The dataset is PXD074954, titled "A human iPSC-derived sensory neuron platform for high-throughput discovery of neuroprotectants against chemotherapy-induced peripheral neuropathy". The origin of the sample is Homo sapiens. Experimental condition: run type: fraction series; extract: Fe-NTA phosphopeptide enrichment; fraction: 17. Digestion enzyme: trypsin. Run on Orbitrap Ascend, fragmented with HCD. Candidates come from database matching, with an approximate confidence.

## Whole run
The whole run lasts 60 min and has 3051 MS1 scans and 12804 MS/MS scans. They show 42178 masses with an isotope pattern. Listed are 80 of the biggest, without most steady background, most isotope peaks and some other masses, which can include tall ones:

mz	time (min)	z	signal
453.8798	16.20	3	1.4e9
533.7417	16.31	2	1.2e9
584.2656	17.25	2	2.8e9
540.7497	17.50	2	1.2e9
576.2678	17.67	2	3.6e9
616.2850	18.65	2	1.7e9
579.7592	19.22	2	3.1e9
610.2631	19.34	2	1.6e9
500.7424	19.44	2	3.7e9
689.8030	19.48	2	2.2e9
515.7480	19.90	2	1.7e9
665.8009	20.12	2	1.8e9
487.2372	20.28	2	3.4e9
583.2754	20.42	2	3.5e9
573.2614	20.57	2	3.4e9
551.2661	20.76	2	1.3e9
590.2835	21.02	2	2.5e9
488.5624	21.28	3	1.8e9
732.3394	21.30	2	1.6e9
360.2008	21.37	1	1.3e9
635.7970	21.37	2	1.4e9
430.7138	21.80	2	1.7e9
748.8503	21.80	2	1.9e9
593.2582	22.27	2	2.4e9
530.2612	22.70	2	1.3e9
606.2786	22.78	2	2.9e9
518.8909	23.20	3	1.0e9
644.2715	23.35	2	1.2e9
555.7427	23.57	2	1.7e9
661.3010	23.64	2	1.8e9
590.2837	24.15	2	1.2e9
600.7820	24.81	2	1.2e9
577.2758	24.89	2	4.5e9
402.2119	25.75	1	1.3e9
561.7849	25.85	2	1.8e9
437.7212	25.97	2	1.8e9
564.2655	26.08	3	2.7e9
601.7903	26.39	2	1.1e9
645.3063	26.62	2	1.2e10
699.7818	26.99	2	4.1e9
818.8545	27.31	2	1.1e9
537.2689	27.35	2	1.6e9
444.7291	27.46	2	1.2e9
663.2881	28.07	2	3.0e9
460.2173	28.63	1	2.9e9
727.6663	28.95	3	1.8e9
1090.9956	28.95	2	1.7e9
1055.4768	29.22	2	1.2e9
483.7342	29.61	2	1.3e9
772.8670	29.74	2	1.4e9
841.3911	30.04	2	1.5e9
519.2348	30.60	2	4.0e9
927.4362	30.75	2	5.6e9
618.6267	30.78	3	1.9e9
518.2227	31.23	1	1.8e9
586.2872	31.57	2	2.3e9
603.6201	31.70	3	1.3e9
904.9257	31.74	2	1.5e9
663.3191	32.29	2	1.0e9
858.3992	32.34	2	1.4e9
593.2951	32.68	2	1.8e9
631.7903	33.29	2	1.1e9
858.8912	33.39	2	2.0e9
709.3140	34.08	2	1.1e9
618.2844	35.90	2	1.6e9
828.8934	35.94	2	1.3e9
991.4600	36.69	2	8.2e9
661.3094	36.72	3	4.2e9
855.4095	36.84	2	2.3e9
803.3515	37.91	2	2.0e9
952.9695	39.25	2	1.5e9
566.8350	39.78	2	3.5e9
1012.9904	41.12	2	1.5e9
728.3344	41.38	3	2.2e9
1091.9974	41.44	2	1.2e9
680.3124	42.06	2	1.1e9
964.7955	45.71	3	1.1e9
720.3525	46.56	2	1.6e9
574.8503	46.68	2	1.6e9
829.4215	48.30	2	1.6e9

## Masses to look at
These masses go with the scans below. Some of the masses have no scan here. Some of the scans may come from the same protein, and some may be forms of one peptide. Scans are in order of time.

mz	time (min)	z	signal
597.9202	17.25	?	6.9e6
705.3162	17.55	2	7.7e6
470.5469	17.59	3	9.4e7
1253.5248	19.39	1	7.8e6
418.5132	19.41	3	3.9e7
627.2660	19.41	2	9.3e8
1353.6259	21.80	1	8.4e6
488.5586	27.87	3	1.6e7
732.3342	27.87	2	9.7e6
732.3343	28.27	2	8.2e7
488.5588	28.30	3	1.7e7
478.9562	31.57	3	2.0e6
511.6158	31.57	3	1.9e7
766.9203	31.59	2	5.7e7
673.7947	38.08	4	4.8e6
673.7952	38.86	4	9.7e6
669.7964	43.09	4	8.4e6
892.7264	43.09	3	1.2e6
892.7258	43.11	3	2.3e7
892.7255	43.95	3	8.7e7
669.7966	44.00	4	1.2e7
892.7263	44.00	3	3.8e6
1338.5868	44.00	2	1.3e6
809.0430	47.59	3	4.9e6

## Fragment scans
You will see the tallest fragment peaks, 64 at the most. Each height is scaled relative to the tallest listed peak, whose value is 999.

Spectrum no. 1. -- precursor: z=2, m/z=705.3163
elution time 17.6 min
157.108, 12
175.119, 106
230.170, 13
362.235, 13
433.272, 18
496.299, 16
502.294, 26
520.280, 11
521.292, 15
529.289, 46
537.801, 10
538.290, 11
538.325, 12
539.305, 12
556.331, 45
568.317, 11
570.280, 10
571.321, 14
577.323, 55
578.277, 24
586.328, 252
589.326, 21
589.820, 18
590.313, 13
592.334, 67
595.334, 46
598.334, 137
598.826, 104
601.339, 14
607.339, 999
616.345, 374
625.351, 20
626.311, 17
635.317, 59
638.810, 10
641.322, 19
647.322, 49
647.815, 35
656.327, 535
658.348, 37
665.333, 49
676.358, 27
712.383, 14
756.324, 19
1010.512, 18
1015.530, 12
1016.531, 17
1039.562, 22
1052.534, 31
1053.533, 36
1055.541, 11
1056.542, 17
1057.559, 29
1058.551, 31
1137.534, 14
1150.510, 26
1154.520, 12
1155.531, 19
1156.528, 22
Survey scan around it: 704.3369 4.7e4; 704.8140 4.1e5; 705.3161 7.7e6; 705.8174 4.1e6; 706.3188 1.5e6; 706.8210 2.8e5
Candidate: [+304.2071]-GAS[+79.9663]SS[+79.9663]PQRR
Reliability: more likely than not
Source protein: Serine/arginine repetitive matrix protein 1 (SRRM1, Q8IYB3), if the peptide is right
Annotated peaks: 157.108 y1-H2O; 175.119 y1; 362.235 b1; 433.272 b2; 502.294 b3-H3PO4; 539.305 y4-NH3; 556.331 y4; 589.326 b4-H3PO4; 625.351 y5-H3PO4; 656.327 p-H3PO4^2; 712.383 y6-H3PO4; 756.324 b5-H3PO4; 1137.534 b8-H3PO4

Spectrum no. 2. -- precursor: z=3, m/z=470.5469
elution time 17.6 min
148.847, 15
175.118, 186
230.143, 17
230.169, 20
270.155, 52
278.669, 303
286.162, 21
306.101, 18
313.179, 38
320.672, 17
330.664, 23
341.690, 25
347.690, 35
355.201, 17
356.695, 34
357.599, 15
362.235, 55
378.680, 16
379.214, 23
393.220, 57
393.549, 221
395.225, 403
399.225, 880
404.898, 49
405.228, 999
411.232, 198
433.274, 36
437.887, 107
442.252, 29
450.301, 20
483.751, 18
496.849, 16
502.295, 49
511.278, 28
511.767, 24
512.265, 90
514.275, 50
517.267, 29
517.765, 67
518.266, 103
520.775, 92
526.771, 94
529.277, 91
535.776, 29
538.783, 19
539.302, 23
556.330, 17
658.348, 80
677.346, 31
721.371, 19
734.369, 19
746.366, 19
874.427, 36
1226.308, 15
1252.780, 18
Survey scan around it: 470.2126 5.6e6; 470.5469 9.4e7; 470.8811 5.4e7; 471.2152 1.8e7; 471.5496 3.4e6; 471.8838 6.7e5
Candidate: [+304.2071]-GAS[+79.9663]SS[+79.9663]PQRR
Reliability: more likely than not
Source protein: Serine/arginine repetitive matrix protein 1 (SRRM1, Q8IYB3), if the peptide is right
Annotated peaks: 175.118 y1; 230.143 y3^2; 270.155 y4-NH3^2; 278.669 y4^2; 313.179 y5-H3PO4^2; 356.695 y6-H3PO4^2; 362.235 b1; 433.274 b2; 437.887 p-H3PO4^3; 442.252 y3-NH3; 502.295 b3-H3PO4; 539.302 y4-NH3; 556.330 y4

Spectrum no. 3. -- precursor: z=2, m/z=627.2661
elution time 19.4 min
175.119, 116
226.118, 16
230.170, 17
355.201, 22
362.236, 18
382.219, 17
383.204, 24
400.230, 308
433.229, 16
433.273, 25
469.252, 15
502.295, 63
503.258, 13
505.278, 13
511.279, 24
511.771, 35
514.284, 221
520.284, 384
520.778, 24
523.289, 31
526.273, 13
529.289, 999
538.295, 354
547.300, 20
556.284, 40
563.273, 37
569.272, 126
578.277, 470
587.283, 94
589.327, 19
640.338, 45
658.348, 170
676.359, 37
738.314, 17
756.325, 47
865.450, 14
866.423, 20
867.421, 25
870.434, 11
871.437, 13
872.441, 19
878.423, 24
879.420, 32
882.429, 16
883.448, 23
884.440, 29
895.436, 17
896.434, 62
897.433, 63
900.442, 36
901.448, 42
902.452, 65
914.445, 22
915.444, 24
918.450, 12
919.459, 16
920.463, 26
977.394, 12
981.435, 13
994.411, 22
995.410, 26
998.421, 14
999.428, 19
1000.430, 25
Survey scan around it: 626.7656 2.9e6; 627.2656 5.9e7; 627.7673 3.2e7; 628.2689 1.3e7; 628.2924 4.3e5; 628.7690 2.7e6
Candidate: [+304.2071]-GAS[+79.9663]SS[+79.9663]PQR
Reliability: almost certain
Source protein: Serine/arginine repetitive matrix protein 1 (SRRM1, Q8IYB3)
Annotated peaks: 175.119 y1; 362.236 b1; 382.219 y3-H2O; 383.204 y3-NH3; 400.230 y3; 433.273 b2; 469.252 y4-H3PO4; 502.295 b3-H3PO4; 556.284 y5-H3PO4; 578.277 p-H3PO4^2; 589.327 b4-H3PO4; 756.325 b5-H3PO4; 981.435 b7-H3PO4

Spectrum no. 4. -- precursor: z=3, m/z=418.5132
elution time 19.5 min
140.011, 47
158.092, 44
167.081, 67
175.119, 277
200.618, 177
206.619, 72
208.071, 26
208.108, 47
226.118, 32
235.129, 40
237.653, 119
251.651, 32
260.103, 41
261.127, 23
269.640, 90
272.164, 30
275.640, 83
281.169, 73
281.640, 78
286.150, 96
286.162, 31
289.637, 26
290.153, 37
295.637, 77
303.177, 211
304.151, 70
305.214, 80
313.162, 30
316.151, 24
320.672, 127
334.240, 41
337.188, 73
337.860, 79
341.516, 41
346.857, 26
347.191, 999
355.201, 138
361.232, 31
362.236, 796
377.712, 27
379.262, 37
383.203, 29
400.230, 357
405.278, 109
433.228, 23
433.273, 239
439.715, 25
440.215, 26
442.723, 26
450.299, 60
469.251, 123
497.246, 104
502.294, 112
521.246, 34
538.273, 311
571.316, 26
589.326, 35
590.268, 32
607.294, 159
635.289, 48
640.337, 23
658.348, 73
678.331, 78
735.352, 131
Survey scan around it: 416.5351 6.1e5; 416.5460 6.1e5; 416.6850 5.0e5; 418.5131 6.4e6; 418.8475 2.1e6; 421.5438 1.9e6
Same neutral mass as scan 3, in a different charge state and at about the same time. The peaks in common include that scan's b1, b2, y1 and y3.
Candidate: [+304.2071]-GAS[+79.9663]SS[+79.9663]PQR
Reliability: highly likely
Close rivals: [+304.2071]-GASS[+79.9663]S[+79.9663]PQR - less likely
Source protein: Serine/arginine repetitive matrix protein 1 (SRRM1, Q8IYB3)
Annotated peaks under the best match: 158.092 y1-NH3; 175.119 y1; 200.618 y3^2; 226.118 int PQ; 235.129 y4-H3PO4^2; 286.150 y2-NH3; 303.177 y2; 305.214 intact tag; 334.240 a1; 362.236 b1; 383.203 y3-NH3; 400.230 y3; 405.278 a2; 433.273 b2; 469.251 y4-H3PO4; 502.294 b3-H3PO4; 589.326 b4-H3PO4

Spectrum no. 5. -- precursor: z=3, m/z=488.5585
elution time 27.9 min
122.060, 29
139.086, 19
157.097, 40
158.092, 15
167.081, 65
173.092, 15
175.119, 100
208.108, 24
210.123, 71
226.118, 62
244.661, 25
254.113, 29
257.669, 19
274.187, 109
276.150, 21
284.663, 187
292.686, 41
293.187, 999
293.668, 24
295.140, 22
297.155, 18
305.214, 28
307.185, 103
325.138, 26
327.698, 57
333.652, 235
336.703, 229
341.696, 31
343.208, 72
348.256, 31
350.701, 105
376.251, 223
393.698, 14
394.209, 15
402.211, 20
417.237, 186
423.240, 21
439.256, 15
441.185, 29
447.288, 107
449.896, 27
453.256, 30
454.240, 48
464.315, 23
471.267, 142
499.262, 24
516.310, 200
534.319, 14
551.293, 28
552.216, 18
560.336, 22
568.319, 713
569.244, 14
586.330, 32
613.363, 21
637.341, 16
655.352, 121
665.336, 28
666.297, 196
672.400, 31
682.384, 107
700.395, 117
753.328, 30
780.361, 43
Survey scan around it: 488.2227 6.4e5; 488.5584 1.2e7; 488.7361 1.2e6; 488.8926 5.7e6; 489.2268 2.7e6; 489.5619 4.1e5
Candidate: [+304.2071]-AAS[+79.9663]PSPQS[+79.9663]VR
Reliability: almost certain
Source protein: Serine/arginine repetitive matrix protein 1 (SRRM1, Q8IYB3)
Annotated peaks: 158.092 y1-NH3; 175.119 y1; 226.118 int PQ; 274.187 y2; 284.663 y5-H3PO4^2; 305.214 intact tag; 325.138 y5-NH3^2; 333.652 y5^2; 343.208 y3-H3PO4; 348.256 a1; 376.251 b1; 441.185 y3; 447.288 b2; 471.267 y4-H3PO4; 516.310 b3-H3PO4; 552.216 y4-NH3; 568.319 y5-H3PO4; 569.244 y4; 613.363 b4-H3PO4; 655.352 y6-H3PO4; 666.297 y5; 700.395 b5-H3PO4; 753.328 y6; 780.361 b5-H2O

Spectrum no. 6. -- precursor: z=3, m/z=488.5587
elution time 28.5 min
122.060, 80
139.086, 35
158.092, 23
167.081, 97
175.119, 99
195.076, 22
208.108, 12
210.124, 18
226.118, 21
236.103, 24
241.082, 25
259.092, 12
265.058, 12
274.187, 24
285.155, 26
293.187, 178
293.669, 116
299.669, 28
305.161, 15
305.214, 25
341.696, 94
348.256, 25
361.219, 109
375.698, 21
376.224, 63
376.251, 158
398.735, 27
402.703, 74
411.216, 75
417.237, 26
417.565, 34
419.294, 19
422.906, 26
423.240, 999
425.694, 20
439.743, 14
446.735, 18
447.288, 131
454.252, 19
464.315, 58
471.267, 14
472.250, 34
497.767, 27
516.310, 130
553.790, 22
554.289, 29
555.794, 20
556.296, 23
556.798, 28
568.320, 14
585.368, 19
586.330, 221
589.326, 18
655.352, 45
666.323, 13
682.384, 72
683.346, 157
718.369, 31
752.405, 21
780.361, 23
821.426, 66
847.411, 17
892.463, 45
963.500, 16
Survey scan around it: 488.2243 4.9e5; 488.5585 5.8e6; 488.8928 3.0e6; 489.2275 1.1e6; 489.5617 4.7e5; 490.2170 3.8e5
The same precursor as scan 5. A modification may sit on another residue here, which would move the fragments between the two sites. Recurring here: scan 5's b1, b2, y1 and y2.
Candidate: [+304.2071]-AAS[+79.9663]PS[+79.9663]PQSVR
Reliability: almost certain
Source protein: Serine/arginine repetitive matrix protein 1 (SRRM1, Q8IYB3)
Annotated peaks: 158.092 y1-NH3; 175.119 y1; 274.187 y2; 285.155 y5-NH3^2; 293.669 y5^2; 305.214 intact tag; 348.256 a1; 361.219 y3; 376.251 b1; 419.294 a2; 425.694 y7^2; 447.288 b2; 471.267 y4-H2O; 472.250 y4-NH3; 516.310 b3-H3PO4; 568.320 y5-H2O; 586.330 y5; 655.352 y6-H3PO4; 752.405 y7-H3PO4; 780.361 b5-H3PO4

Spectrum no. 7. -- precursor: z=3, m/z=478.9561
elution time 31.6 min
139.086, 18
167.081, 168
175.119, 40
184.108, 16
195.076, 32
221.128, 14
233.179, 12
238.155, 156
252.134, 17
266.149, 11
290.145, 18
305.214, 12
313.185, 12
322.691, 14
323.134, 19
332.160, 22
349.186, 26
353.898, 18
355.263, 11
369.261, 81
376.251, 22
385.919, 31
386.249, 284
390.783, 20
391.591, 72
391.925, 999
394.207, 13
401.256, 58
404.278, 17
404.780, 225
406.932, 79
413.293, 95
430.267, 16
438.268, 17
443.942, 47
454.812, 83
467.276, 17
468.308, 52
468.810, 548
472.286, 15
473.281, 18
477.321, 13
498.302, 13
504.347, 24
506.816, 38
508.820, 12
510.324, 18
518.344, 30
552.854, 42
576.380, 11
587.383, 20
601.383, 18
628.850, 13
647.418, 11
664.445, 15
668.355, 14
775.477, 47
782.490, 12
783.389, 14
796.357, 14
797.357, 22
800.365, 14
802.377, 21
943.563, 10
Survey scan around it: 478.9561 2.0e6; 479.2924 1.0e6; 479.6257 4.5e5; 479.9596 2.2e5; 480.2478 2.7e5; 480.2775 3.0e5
Candidate: [+304.2071]-K[+304.2071]AQVS[-18.0106]PQS
Reliability: highly likely
Source protein: Serine/arginine repetitive matrix protein 1 (SRRM1, Q8IYB3)
Annotated peaks: 266.149 int VS[-18.0106]P; 305.214 intact tag; 369.261 b1^2; 394.207 int QVS[-18.0106]P; 404.780 b2^2; 468.810 b3^2; 473.281 p-NH3^3; 518.344 b4^2; 552.854 b5^2; 601.383 b6^2

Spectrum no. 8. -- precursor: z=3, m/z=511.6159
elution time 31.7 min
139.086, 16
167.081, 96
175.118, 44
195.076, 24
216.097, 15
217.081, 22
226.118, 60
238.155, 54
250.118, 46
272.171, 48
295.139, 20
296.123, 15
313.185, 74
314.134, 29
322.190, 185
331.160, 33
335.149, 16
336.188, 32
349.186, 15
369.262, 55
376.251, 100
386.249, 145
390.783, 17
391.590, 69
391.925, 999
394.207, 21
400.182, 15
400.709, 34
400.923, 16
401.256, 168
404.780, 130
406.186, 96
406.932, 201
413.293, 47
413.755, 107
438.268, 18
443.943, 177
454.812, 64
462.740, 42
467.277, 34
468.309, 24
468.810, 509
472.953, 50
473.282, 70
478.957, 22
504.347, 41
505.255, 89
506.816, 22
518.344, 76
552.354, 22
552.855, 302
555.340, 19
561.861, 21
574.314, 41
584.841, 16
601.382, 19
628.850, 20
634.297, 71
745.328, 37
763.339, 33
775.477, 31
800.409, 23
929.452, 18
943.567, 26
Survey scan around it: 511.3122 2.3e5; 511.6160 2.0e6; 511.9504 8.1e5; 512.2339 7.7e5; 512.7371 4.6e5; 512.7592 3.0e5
Relative to scan 7, the neutral mass is about 97.98 Da heavier. Recurring here: that scan's b1^2, b2^2, b3^2 and b4^2.
Candidate: [+304.2071]-K[+304.2071]AQVS[+79.9663]PQS
Reliability: almost certain
Source protein: Serine/arginine repetitive matrix protein 1 (SRRM1, Q8IYB3)
Annotated peaks: 216.097 y2-H2O; 217.081 y2-NH3; 314.134 y3-NH3; 331.160 y3; 369.262 b1^2; 400.182 y4-H3PO4; 404.780 b2^2; 468.810 b3^2; 478.957 p-H3PO4^3; 518.344 b4^2; 552.855 b5-H3PO4^2; 601.382 b6-H3PO4^2

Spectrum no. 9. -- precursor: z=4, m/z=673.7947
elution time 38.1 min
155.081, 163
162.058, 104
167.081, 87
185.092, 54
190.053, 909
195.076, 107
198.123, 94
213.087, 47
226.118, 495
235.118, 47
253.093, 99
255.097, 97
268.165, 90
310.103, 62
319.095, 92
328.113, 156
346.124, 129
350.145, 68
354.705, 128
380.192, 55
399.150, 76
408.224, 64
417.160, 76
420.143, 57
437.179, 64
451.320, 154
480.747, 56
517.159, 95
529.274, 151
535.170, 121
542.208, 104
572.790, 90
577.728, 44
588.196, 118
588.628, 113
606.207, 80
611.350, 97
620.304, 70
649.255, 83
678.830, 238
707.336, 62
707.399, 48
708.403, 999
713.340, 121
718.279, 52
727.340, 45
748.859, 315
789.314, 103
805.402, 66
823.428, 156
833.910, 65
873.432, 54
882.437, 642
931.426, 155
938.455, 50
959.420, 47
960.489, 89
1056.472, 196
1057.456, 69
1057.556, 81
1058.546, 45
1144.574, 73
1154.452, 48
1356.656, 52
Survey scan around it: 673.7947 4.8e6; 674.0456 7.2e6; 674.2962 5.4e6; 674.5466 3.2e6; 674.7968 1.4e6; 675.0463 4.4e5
Candidate: [+42.0106]-M[+15.9949]ETDAPQPGLAS[+79.9663]PDSPHDPC[+57.0215]K[+304.2071]
Reliability: almost certain
Source protein: RNA-binding protein Musashi homolog 1 (MSI1, O43347)
Annotated peaks: 155.081 int PG; 162.058 a1; 167.081 int SP-H2O; 185.092 int SP; 190.053 b1; 198.123 int PQ-CO; 213.087 int PD; 226.118 int PQ; 235.118 int PH; 253.093 int HD; 255.097 b2-CH4SO; 268.165 int PGL; 319.095 b2; 328.113 int ETD-H2O; 346.124 int ETD; 350.145 int PHD; 354.705 y3^2; 380.192 int PQPG; 417.160 int ETDA; 420.143 b3; 437.179 int DSPH; 451.320 y1; 480.747 y5^2; 517.159 b4-H2O; 529.274 y6^2; 535.170 b4; 542.208 b5-CH4SO; 572.790 y7^2; 588.196 b5-H2O; 606.207 b5; 611.350 y2; 649.255 int PDSPHD; 678.830 y9^2; 708.403 y3; 713.340 y10-H3PO4^2; 748.859 y11-H3PO4^2; 805.402 y12-H3PO4^2; 823.428 y4; 833.910 y13-H3PO4^2; 882.437 y14-H3PO4^2; 931.426 y14^2; 960.489 y5; 1144.574 y7; 1356.656 y9

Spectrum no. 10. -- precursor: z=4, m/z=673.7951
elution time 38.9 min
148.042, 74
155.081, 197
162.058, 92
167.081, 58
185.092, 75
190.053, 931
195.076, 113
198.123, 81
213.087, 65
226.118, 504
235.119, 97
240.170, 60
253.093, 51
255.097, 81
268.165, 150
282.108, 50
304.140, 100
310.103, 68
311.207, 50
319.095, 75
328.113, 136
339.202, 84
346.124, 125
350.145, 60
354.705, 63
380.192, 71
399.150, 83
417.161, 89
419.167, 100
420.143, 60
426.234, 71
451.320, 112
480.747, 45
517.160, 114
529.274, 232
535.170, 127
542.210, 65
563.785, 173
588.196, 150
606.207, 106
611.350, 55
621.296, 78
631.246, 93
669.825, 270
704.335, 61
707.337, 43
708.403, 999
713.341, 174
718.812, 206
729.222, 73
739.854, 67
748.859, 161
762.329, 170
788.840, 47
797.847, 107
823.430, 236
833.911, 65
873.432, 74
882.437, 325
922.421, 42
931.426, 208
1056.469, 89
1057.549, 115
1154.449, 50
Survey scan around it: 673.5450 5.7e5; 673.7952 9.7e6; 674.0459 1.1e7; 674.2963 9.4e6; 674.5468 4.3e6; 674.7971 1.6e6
The same precursor as scan 9. A modification may sit on another residue here, which would move the fragments between the two sites. Shared peaks include scan 9's y1, y2, y3, y3^2, y4, y5^2, y6^2 and y14^2.
Candidate: [+42.0106]-M[+15.9949]ETDAPQPGLASPDS[+79.9663]PHDPC[+57.0215]K[+304.2071]
Reliability: almost certain
Source protein: RNA-binding protein Musashi homolog 1 (MSI1, O43347)
Annotated peaks: 155.081 int PG; 162.058 a1; 167.081 int SP-H2O; 185.092 int SP; 190.053 b1; 198.123 int PQ-CO; 213.087 int PD; 226.118 int PQ; 235.119 int PH; 253.093 int HD; 255.097 b2-CH4SO; 268.165 int PGL; 319.095 b2; 328.113 int ETD-H2O; 339.202 int PGLA; 346.124 int ETD; 350.145 int PHD; 354.705 y3^2; 380.192 int PQPG; 417.161 int ETDA; 420.143 b3; 426.234 int PGLAS; 451.320 y1; 480.747 y5^2; 517.160 b4-H2O; 529.274 y6^2; 535.170 b4; 542.210 b5-CH4SO; 563.785 y7-H3PO4^2; 588.196 b5-H2O; 606.207 b5; 611.350 y2; 669.825 y9-H3PO4^2; 708.403 y3; 713.341 y10-H3PO4^2; 718.812 y9^2; 729.222 int PDS[+79.9663]PHD; 748.859 y11-H3PO4^2; 762.329 y10^2; 788.840 y11-H2O^2; 797.847 y11^2; 823.430 y4; 833.911 y13-H3PO4^2; 882.437 y14-H3PO4^2; 922.421 y14-H2O^2; 931.426 y14^2; 1057.549 y6

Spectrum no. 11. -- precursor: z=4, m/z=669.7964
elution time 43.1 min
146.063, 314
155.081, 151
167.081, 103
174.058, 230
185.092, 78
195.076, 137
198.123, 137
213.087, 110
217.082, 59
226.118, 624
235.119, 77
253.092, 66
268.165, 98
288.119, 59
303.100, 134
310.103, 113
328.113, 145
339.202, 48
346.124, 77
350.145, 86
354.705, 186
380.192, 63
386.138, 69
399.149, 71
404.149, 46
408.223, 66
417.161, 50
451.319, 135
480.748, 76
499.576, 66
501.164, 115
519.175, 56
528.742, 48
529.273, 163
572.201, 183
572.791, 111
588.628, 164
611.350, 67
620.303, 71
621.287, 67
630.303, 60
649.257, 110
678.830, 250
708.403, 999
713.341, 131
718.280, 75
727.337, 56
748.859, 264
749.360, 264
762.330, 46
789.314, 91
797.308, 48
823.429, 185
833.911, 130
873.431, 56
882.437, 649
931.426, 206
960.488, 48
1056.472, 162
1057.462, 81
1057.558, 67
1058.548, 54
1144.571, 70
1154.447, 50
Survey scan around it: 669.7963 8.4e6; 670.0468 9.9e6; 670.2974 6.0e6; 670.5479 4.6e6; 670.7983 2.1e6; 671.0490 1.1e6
Compared with scan 9, this peptide measures about 15.99 Da lighter. Shared peaks include scan 9's y4, y5, y5^2, y6^2, y7, y7^2, y9^2 and y14^2. Moved by the same mass: scan 9's b1 to 174.058, b2 to 303.100, b3 to 404.149, b4 to 519.175.
Candidate: [+42.0106]-METDAPQPGLAS[+79.9663]PDSPHDPC[+57.0215]K[+304.2071]
Reliability: almost certain
Source protein: RNA-binding protein Musashi homolog 1 (MSI1, O43347)
Annotated peaks: 146.063 a1; 155.081 int PG; 167.081 int SP-H2O; 174.058 b1; 185.092 int SP; 198.123 int PQ-CO; 213.087 int PD; 217.082 int TD; 226.118 int PQ; 235.119 int PH; 253.092 int HD; 268.165 int PGL; 288.119 int TDA; 303.100 b2; 328.113 int ETD-H2O; 339.202 int PGLA; 346.124 int ETD; 350.145 int PHD; 354.705 y3^2; 380.192 int PQPG; 386.138 b3-H2O; 404.149 b3; 417.161 int ETDA; 451.319 y1; 480.748 y5^2; 501.164 b4-H2O; 519.175 b4; 529.273 y6^2; 572.201 b5-H2O; 572.791 y7^2; 611.350 y2; 621.287 y14^3; 630.303 y8^2; 649.257 int PDSPHD; 678.830 y9^2; 708.403 y3; 713.341 y10-H3PO4^2; 748.859 y11-H3PO4^2; 749.360 y11-H3PO4^2 M+1; 762.330 y10^2; 797.308 b7-H2O; 823.429 y4; 833.911 y13-H3PO4^2; 882.437 y14-H3PO4^2; 931.426 y14^2; 960.488 y5; 1144.571 y7

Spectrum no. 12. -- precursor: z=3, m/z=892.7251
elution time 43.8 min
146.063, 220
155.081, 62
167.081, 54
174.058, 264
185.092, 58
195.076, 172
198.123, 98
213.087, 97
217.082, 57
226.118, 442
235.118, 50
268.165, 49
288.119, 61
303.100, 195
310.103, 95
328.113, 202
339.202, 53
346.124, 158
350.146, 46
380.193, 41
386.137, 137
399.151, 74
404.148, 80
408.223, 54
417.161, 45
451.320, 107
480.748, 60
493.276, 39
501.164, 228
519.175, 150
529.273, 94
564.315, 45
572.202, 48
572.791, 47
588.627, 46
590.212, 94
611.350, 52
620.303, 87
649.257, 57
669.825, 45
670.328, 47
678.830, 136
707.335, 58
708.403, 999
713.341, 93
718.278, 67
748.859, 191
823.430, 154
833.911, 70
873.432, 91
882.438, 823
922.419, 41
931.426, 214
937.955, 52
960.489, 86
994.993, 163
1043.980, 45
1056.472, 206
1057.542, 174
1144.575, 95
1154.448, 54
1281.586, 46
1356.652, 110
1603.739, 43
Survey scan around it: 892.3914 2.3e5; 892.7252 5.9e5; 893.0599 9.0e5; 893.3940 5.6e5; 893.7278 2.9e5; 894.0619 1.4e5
The same neutral mass as scan 11, at another charge. The peaks in common include that scan's y4, y5, y5^2, y6^2, y7, y7^2, y9^2 and y14^2.
Candidate: [+42.0106]-METDAPQPGLAS[+79.9663]PDSPHDPC[+57.0215]K[+304.2071]
Reliability: almost certain
Source protein: RNA-binding protein Musashi homolog 1 (MSI1, O43347)
Annotated peaks: 146.063 a1; 155.081 int PG; 167.081 int SP-H2O; 174.058 b1; 185.092 int SP; 198.123 int PQ-CO; 213.087 int PD; 217.082 int TD; 226.118 int PQ; 235.118 int PH; 268.165 int PGL; 288.119 int TDA; 303.100 b2; 328.113 int ETD-H2O; 339.202 int PGLA; 346.124 int ETD; 350.146 int PHD; 380.193 int PQPG; 386.137 b3-H2O; 404.148 b3; 417.161 int ETDA; 451.320 y1; 480.748 y5^2; 493.276 int PQPGL; 501.164 b4-H2O; 519.175 b4; 529.273 y6^2; 564.315 int PQPGLA; 572.202 b5-H2O; 572.791 y7^2; 590.212 b5; 611.350 y2; 649.257 int PDSPHD; 669.825 y9-H2O^2; 670.328 y9-H2O^2 M+1; 678.830 y9^2; 708.403 y3; 713.341 y10-H3PO4^2; 748.859 y11-H3PO4^2; 823.430 y4; 833.911 y13-H3PO4^2; 882.438 y14-H3PO4^2; 922.419 y14-H2O^2; 931.426 y14^2; 960.489 y5; 994.993 y16-H3PO4^2; 1043.980 y16^2; 1057.542 y6; 1144.575 y7; 1356.652 y9

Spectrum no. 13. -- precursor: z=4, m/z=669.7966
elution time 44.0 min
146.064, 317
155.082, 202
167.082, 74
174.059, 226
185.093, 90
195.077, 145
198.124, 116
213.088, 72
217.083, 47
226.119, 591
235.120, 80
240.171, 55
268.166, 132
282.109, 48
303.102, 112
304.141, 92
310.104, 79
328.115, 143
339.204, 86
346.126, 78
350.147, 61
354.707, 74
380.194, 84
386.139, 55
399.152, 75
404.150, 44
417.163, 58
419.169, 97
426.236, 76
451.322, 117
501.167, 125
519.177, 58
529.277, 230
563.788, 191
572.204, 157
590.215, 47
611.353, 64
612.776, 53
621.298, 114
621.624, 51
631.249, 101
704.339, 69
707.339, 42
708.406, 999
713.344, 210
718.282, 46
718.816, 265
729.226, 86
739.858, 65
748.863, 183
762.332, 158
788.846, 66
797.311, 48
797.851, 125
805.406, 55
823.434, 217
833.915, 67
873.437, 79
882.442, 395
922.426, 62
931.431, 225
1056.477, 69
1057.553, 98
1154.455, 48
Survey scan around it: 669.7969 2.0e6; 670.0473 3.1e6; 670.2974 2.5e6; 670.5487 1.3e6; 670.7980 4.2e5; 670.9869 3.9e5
The same precursor as scan 11. A modification may sit on another residue here, which would move the fragments between the two sites. Shared peaks include that scan's y1, y2, y3, y3^2, y4, y6^2, y10^2 and y14^2.
Candidate: [+42.0106]-METDAPQPGLASPDS[+79.9663]PHDPC[+57.0215]K[+304.2071]
Reliability: almost certain
Source protein: RNA-binding protein Musashi homolog 1 (MSI1, O43347)
Annotated peaks: 146.064 a1; 155.082 int PG; 167.082 int SP-H2O; 174.059 b1; 185.093 int SP; 198.124 int PQ-CO; 213.088 int PD; 217.083 int TD; 226.119 int PQ; 235.120 int PH; 268.166 int PGL; 303.102 b2; 328.115 int ETD-H2O; 339.204 int PGLA; 346.126 int ETD; 350.147 int PHD; 354.707 y3^2; 380.194 int PQPG; 386.139 b3-H2O; 404.150 b3; 417.163 int ETDA; 426.236 int PGLAS; 451.322 y1; 501.167 b4-H2O; 519.177 b4; 529.277 y6^2; 563.788 y7-H3PO4^2; 572.204 b5-H2O; 590.215 b5; 611.353 y2; 612.776 y7^2; 708.406 y3; 713.344 y10-H3PO4^2; 718.816 y9^2; 729.226 int PDS[+79.9663]PHD; 748.863 y11-H3PO4^2; 762.332 y10^2; 788.846 y11-H2O^2; 797.311 b7-H2O; 797.851 y11^2; 823.434 y4; 833.915 y13-H3PO4^2; 882.442 y14-H3PO4^2; 922.426 y14-H2O^2; 931.431 y14^2; 1057.553 y6

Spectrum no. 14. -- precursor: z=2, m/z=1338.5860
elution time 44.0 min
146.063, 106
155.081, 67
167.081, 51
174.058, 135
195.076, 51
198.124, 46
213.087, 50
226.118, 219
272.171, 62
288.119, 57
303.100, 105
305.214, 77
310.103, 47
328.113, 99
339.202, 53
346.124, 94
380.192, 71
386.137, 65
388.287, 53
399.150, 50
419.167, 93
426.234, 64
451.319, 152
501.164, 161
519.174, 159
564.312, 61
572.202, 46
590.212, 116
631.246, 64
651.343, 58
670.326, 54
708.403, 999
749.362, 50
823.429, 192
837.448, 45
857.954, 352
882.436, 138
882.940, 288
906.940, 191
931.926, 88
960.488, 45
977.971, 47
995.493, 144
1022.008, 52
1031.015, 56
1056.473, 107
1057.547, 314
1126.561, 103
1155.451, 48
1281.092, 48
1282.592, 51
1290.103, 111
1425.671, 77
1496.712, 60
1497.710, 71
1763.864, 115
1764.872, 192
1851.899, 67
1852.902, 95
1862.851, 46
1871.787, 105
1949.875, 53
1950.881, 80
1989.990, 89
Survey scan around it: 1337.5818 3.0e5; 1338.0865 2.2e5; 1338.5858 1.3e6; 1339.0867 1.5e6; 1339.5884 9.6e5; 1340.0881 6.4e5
Same neutral mass as scan 13, at another charge and at about the same time. The peaks in common include that scan's b1, b2, b4, b5, y1, y3, y4 and y6.
Candidate: [+42.0106]-METDAPQPGLASPDS[+79.9663]PHDPC[+57.0215]K[+304.2071]
Reliability: highly likely
Source protein: RNA-binding protein Musashi homolog 1 (MSI1, O43347)
Annotated peaks: 146.063 a1; 155.081 int PG; 174.058 b1; 198.124 int PQ-CO; 213.087 int PD; 226.118 int PQ; 288.119 int TDA; 303.100 b2; 305.214 intact tag; 328.113 int ETD-H2O; 339.202 int PGLA; 346.124 int ETD; 380.192 int PQPG; 386.137 b3-H2O; 426.234 int PGLAS; 451.319 y1; 501.164 b4-H2O; 519.174 b4; 564.312 int PQPGLA; 572.202 b5-H2O; 590.212 b5; 708.403 y3; 823.429 y4; 882.436 y14-H3PO4^2; 882.940 y14-H3PO4^2 M+1; 960.488 y5; 1057.547 y6; 1126.561 y7-H3PO4; 1425.671 y10-H3PO4; 1496.712 y11-H3PO4; 1497.710 y11-H3PO4 M+1; 1763.864 y14-H3PO4; 1764.872 y14-H3PO4 M+1

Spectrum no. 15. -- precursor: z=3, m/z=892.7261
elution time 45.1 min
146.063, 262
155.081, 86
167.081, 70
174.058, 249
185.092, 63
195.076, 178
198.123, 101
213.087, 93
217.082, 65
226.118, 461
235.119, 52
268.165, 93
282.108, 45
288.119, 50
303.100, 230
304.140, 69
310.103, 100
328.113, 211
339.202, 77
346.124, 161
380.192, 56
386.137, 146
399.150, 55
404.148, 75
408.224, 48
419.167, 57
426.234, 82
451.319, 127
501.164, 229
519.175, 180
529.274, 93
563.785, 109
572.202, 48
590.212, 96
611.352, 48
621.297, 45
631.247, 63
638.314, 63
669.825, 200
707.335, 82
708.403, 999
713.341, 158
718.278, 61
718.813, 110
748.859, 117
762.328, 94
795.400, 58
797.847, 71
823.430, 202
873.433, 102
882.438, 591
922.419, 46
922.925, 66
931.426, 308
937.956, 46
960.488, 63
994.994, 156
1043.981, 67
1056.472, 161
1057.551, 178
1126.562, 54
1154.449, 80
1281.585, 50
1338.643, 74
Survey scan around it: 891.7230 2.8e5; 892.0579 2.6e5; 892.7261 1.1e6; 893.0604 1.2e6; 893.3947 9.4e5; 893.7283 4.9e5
Same neutral mass as scan 11, in a different charge state, but 2 min later. A modification may sit on another residue here, which would move the fragments between the two sites. Recurring here: scan 11's y1, y2, y3, y4, y5, y6^2, y10^2 and y14^2.
Candidate: [+42.0106]-METDAPQPGLASPDS[+79.9663]PHDPC[+57.0215]K[+304.2071]
Reliability: almost certain
Source protein: RNA-binding protein Musashi homolog 1 (MSI1, O43347)
Annotated peaks: 146.063 a1; 155.081 int PG; 167.081 int SP-H2O; 174.058 b1; 185.092 int SP; 198.123 int PQ-CO; 213.087 int PD; 217.082 int TD; 226.118 int PQ; 235.119 int PH; 268.165 int PGL; 288.119 int TDA; 303.100 b2; 328.113 int ETD-H2O; 339.202 int PGLA; 346.124 int ETD; 380.192 int PQPG; 386.137 b3-H2O; 404.148 b3; 426.234 int PGLAS; 451.319 y1; 501.164 b4-H2O; 519.175 b4; 529.274 y6^2; 563.785 y7-H3PO4^2; 572.202 b5-H2O; 590.212 b5; 611.352 y2; 621.297 y8-H3PO4^2; 669.825 y9-H3PO4^2; 708.403 y3; 713.341 y10-H3PO4^2; 718.813 y9^2; 748.859 y11-H3PO4^2; 762.328 y10^2; 797.847 y11^2; 823.430 y4; 882.438 y14-H3PO4^2; 922.419 y14-H2O^2; 922.925 y14-H2O^2 M+1; 931.426 y14^2; 960.488 y5; 994.994 y16-H3PO4^2; 1043.981 y16^2; 1126.562 y7-H3PO4; 1338.643 y9-H3PO4

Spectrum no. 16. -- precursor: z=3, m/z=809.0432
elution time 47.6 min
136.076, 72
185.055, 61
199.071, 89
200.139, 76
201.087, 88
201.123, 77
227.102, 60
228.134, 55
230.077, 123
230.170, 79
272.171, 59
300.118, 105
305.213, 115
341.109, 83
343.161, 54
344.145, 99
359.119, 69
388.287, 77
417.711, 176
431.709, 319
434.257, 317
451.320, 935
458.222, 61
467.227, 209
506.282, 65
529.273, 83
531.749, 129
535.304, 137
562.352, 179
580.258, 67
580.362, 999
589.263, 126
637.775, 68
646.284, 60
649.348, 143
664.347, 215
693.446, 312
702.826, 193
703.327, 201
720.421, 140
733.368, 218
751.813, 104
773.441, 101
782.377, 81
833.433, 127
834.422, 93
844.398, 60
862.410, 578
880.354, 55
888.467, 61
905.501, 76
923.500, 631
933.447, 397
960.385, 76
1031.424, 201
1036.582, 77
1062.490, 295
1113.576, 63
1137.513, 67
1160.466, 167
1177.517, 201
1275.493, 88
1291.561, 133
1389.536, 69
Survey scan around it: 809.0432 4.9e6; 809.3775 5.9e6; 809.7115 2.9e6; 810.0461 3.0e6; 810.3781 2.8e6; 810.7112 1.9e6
Candidate: [+304.2071]-ETES[+79.9663]EAEDNLDDLEK[+304.2071]
Reliability: almost certain
Source protein: Serine/arginine repetitive matrix protein 1 (SRRM1, Q8IYB3)
Annotated peaks: 200.139 int NL-CO; 201.087 int EA; 228.134 int NL; 230.077 int DN; 305.213 intact tag; 341.109 int EDN-H2O; 343.161 int DNL; 344.145 int LDD; 359.119 int EDN; 434.257 b1; 451.320 y1; 535.304 b2; 562.352 y2-H2O; 580.362 y2; 664.347 b3; 693.446 y3; 733.368 y10^2; 862.410 b5-H3PO4; 923.500 y5; 933.447 b6-H3PO4; 960.385 b5; 1031.424 b6; 1036.582 y6; 1062.490 b7-H3PO4; 1160.466 b7; 1177.517 b8-H3PO4; 1275.493 b8; 1291.561 b9-H3PO4; 1389.536 b9

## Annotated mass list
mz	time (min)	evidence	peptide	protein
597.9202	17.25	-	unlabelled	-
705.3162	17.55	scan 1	[+304.2071]-GAS[+79.9663]SS[+79.9663]PQRR (uncertain)	SRRM1, if the peptide is right
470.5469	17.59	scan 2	[+304.2071]-GAS[+79.9663]SS[+79.9663]PQRR (uncertain)	SRRM1, if the peptide is right
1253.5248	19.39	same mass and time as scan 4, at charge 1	[+304.2071]-GAS[+79.9663]SS[+79.9663]PQR (site uncertain)	SRRM1
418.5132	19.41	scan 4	[+304.2071]-GAS[+79.9663]SS[+79.9663]PQR (site uncertain)	SRRM1
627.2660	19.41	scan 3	[+304.2071]-GAS[+79.9663]SS[+79.9663]PQR	SRRM1
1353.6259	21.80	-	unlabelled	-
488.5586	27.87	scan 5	[+304.2071]-AAS[+79.9663]PSPQS[+79.9663]VR	SRRM1
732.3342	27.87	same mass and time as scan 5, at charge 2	[+304.2071]-AAS[+79.9663]PSPQS[+79.9663]VR	SRRM1
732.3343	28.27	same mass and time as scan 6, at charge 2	[+304.2071]-AAS[+79.9663]PS[+79.9663]PQSVR	SRRM1
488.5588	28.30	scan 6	[+304.2071]-AAS[+79.9663]PS[+79.9663]PQSVR	SRRM1
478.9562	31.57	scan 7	[+304.2071]-K[+304.2071]AQVS[-18.0106]PQS	SRRM1
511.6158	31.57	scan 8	[+304.2071]-K[+304.2071]AQVS[+79.9663]PQS	SRRM1
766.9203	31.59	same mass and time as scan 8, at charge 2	[+304.2071]-K[+304.2071]AQVS[+79.9663]PQS	SRRM1
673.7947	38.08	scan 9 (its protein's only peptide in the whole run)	[+42.0106]-M[+15.9949]ETDAPQPGLAS[+79.9663]PDSPHDPC[+57.0215]K[+304.2071]	MSI1 (rests on one peptide)
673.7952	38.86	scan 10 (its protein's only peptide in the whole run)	[+42.0106]-M[+15.9949]ETDAPQPGLASPDS[+79.9663]PHDPC[+57.0215]K[+304.2071]	MSI1 (rests on one peptide)
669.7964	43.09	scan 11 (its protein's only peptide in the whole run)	[+42.0106]-METDAPQPGLAS[+79.9663]PDSPHDPC[+57.0215]K[+304.2071]	MSI1 (rests on one peptide)
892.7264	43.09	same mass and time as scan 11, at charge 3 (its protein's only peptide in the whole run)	[+42.0106]-METDAPQPGLAS[+79.9663]PDSPHDPC[+57.0215]K[+304.2071]	MSI1 (rests on one peptide)
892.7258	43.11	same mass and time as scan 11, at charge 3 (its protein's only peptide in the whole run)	[+42.0106]-METDAPQPGLAS[+79.9663]PDSPHDPC[+57.0215]K[+304.2071]	MSI1 (rests on one peptide)
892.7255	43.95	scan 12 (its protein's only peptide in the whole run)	[+42.0106]-METDAPQPGLAS[+79.9663]PDSPHDPC[+57.0215]K[+304.2071]	MSI1 (rests on one peptide)
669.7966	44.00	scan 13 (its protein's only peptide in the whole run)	[+42.0106]-METDAPQPGLASPDS[+79.9663]PHDPC[+57.0215]K[+304.2071]	MSI1 (rests on one peptide)
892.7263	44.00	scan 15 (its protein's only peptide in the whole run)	[+42.0106]-METDAPQPGLASPDS[+79.9663]PHDPC[+57.0215]K[+304.2071]	MSI1 (rests on one peptide)
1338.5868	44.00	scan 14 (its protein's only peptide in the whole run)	[+42.0106]-METDAPQPGLASPDS[+79.9663]PHDPC[+57.0215]K[+304.2071]	MSI1 (rests on one peptide)
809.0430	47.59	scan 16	[+304.2071]-ETES[+79.9663]EAEDNLDDLEK[+304.2071]	SRRM1

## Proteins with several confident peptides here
- Scans 3, 4, 5, 6, 7, 8 and 16: 4 peptides of Serine/arginine repetitive matrix protein 1 (SRRM1, Q8IYB3). These scans cover residues 703-710, 736-745, 871-885 and 897-904 of its 904 residues. Scans 1 and 2 may belong here too.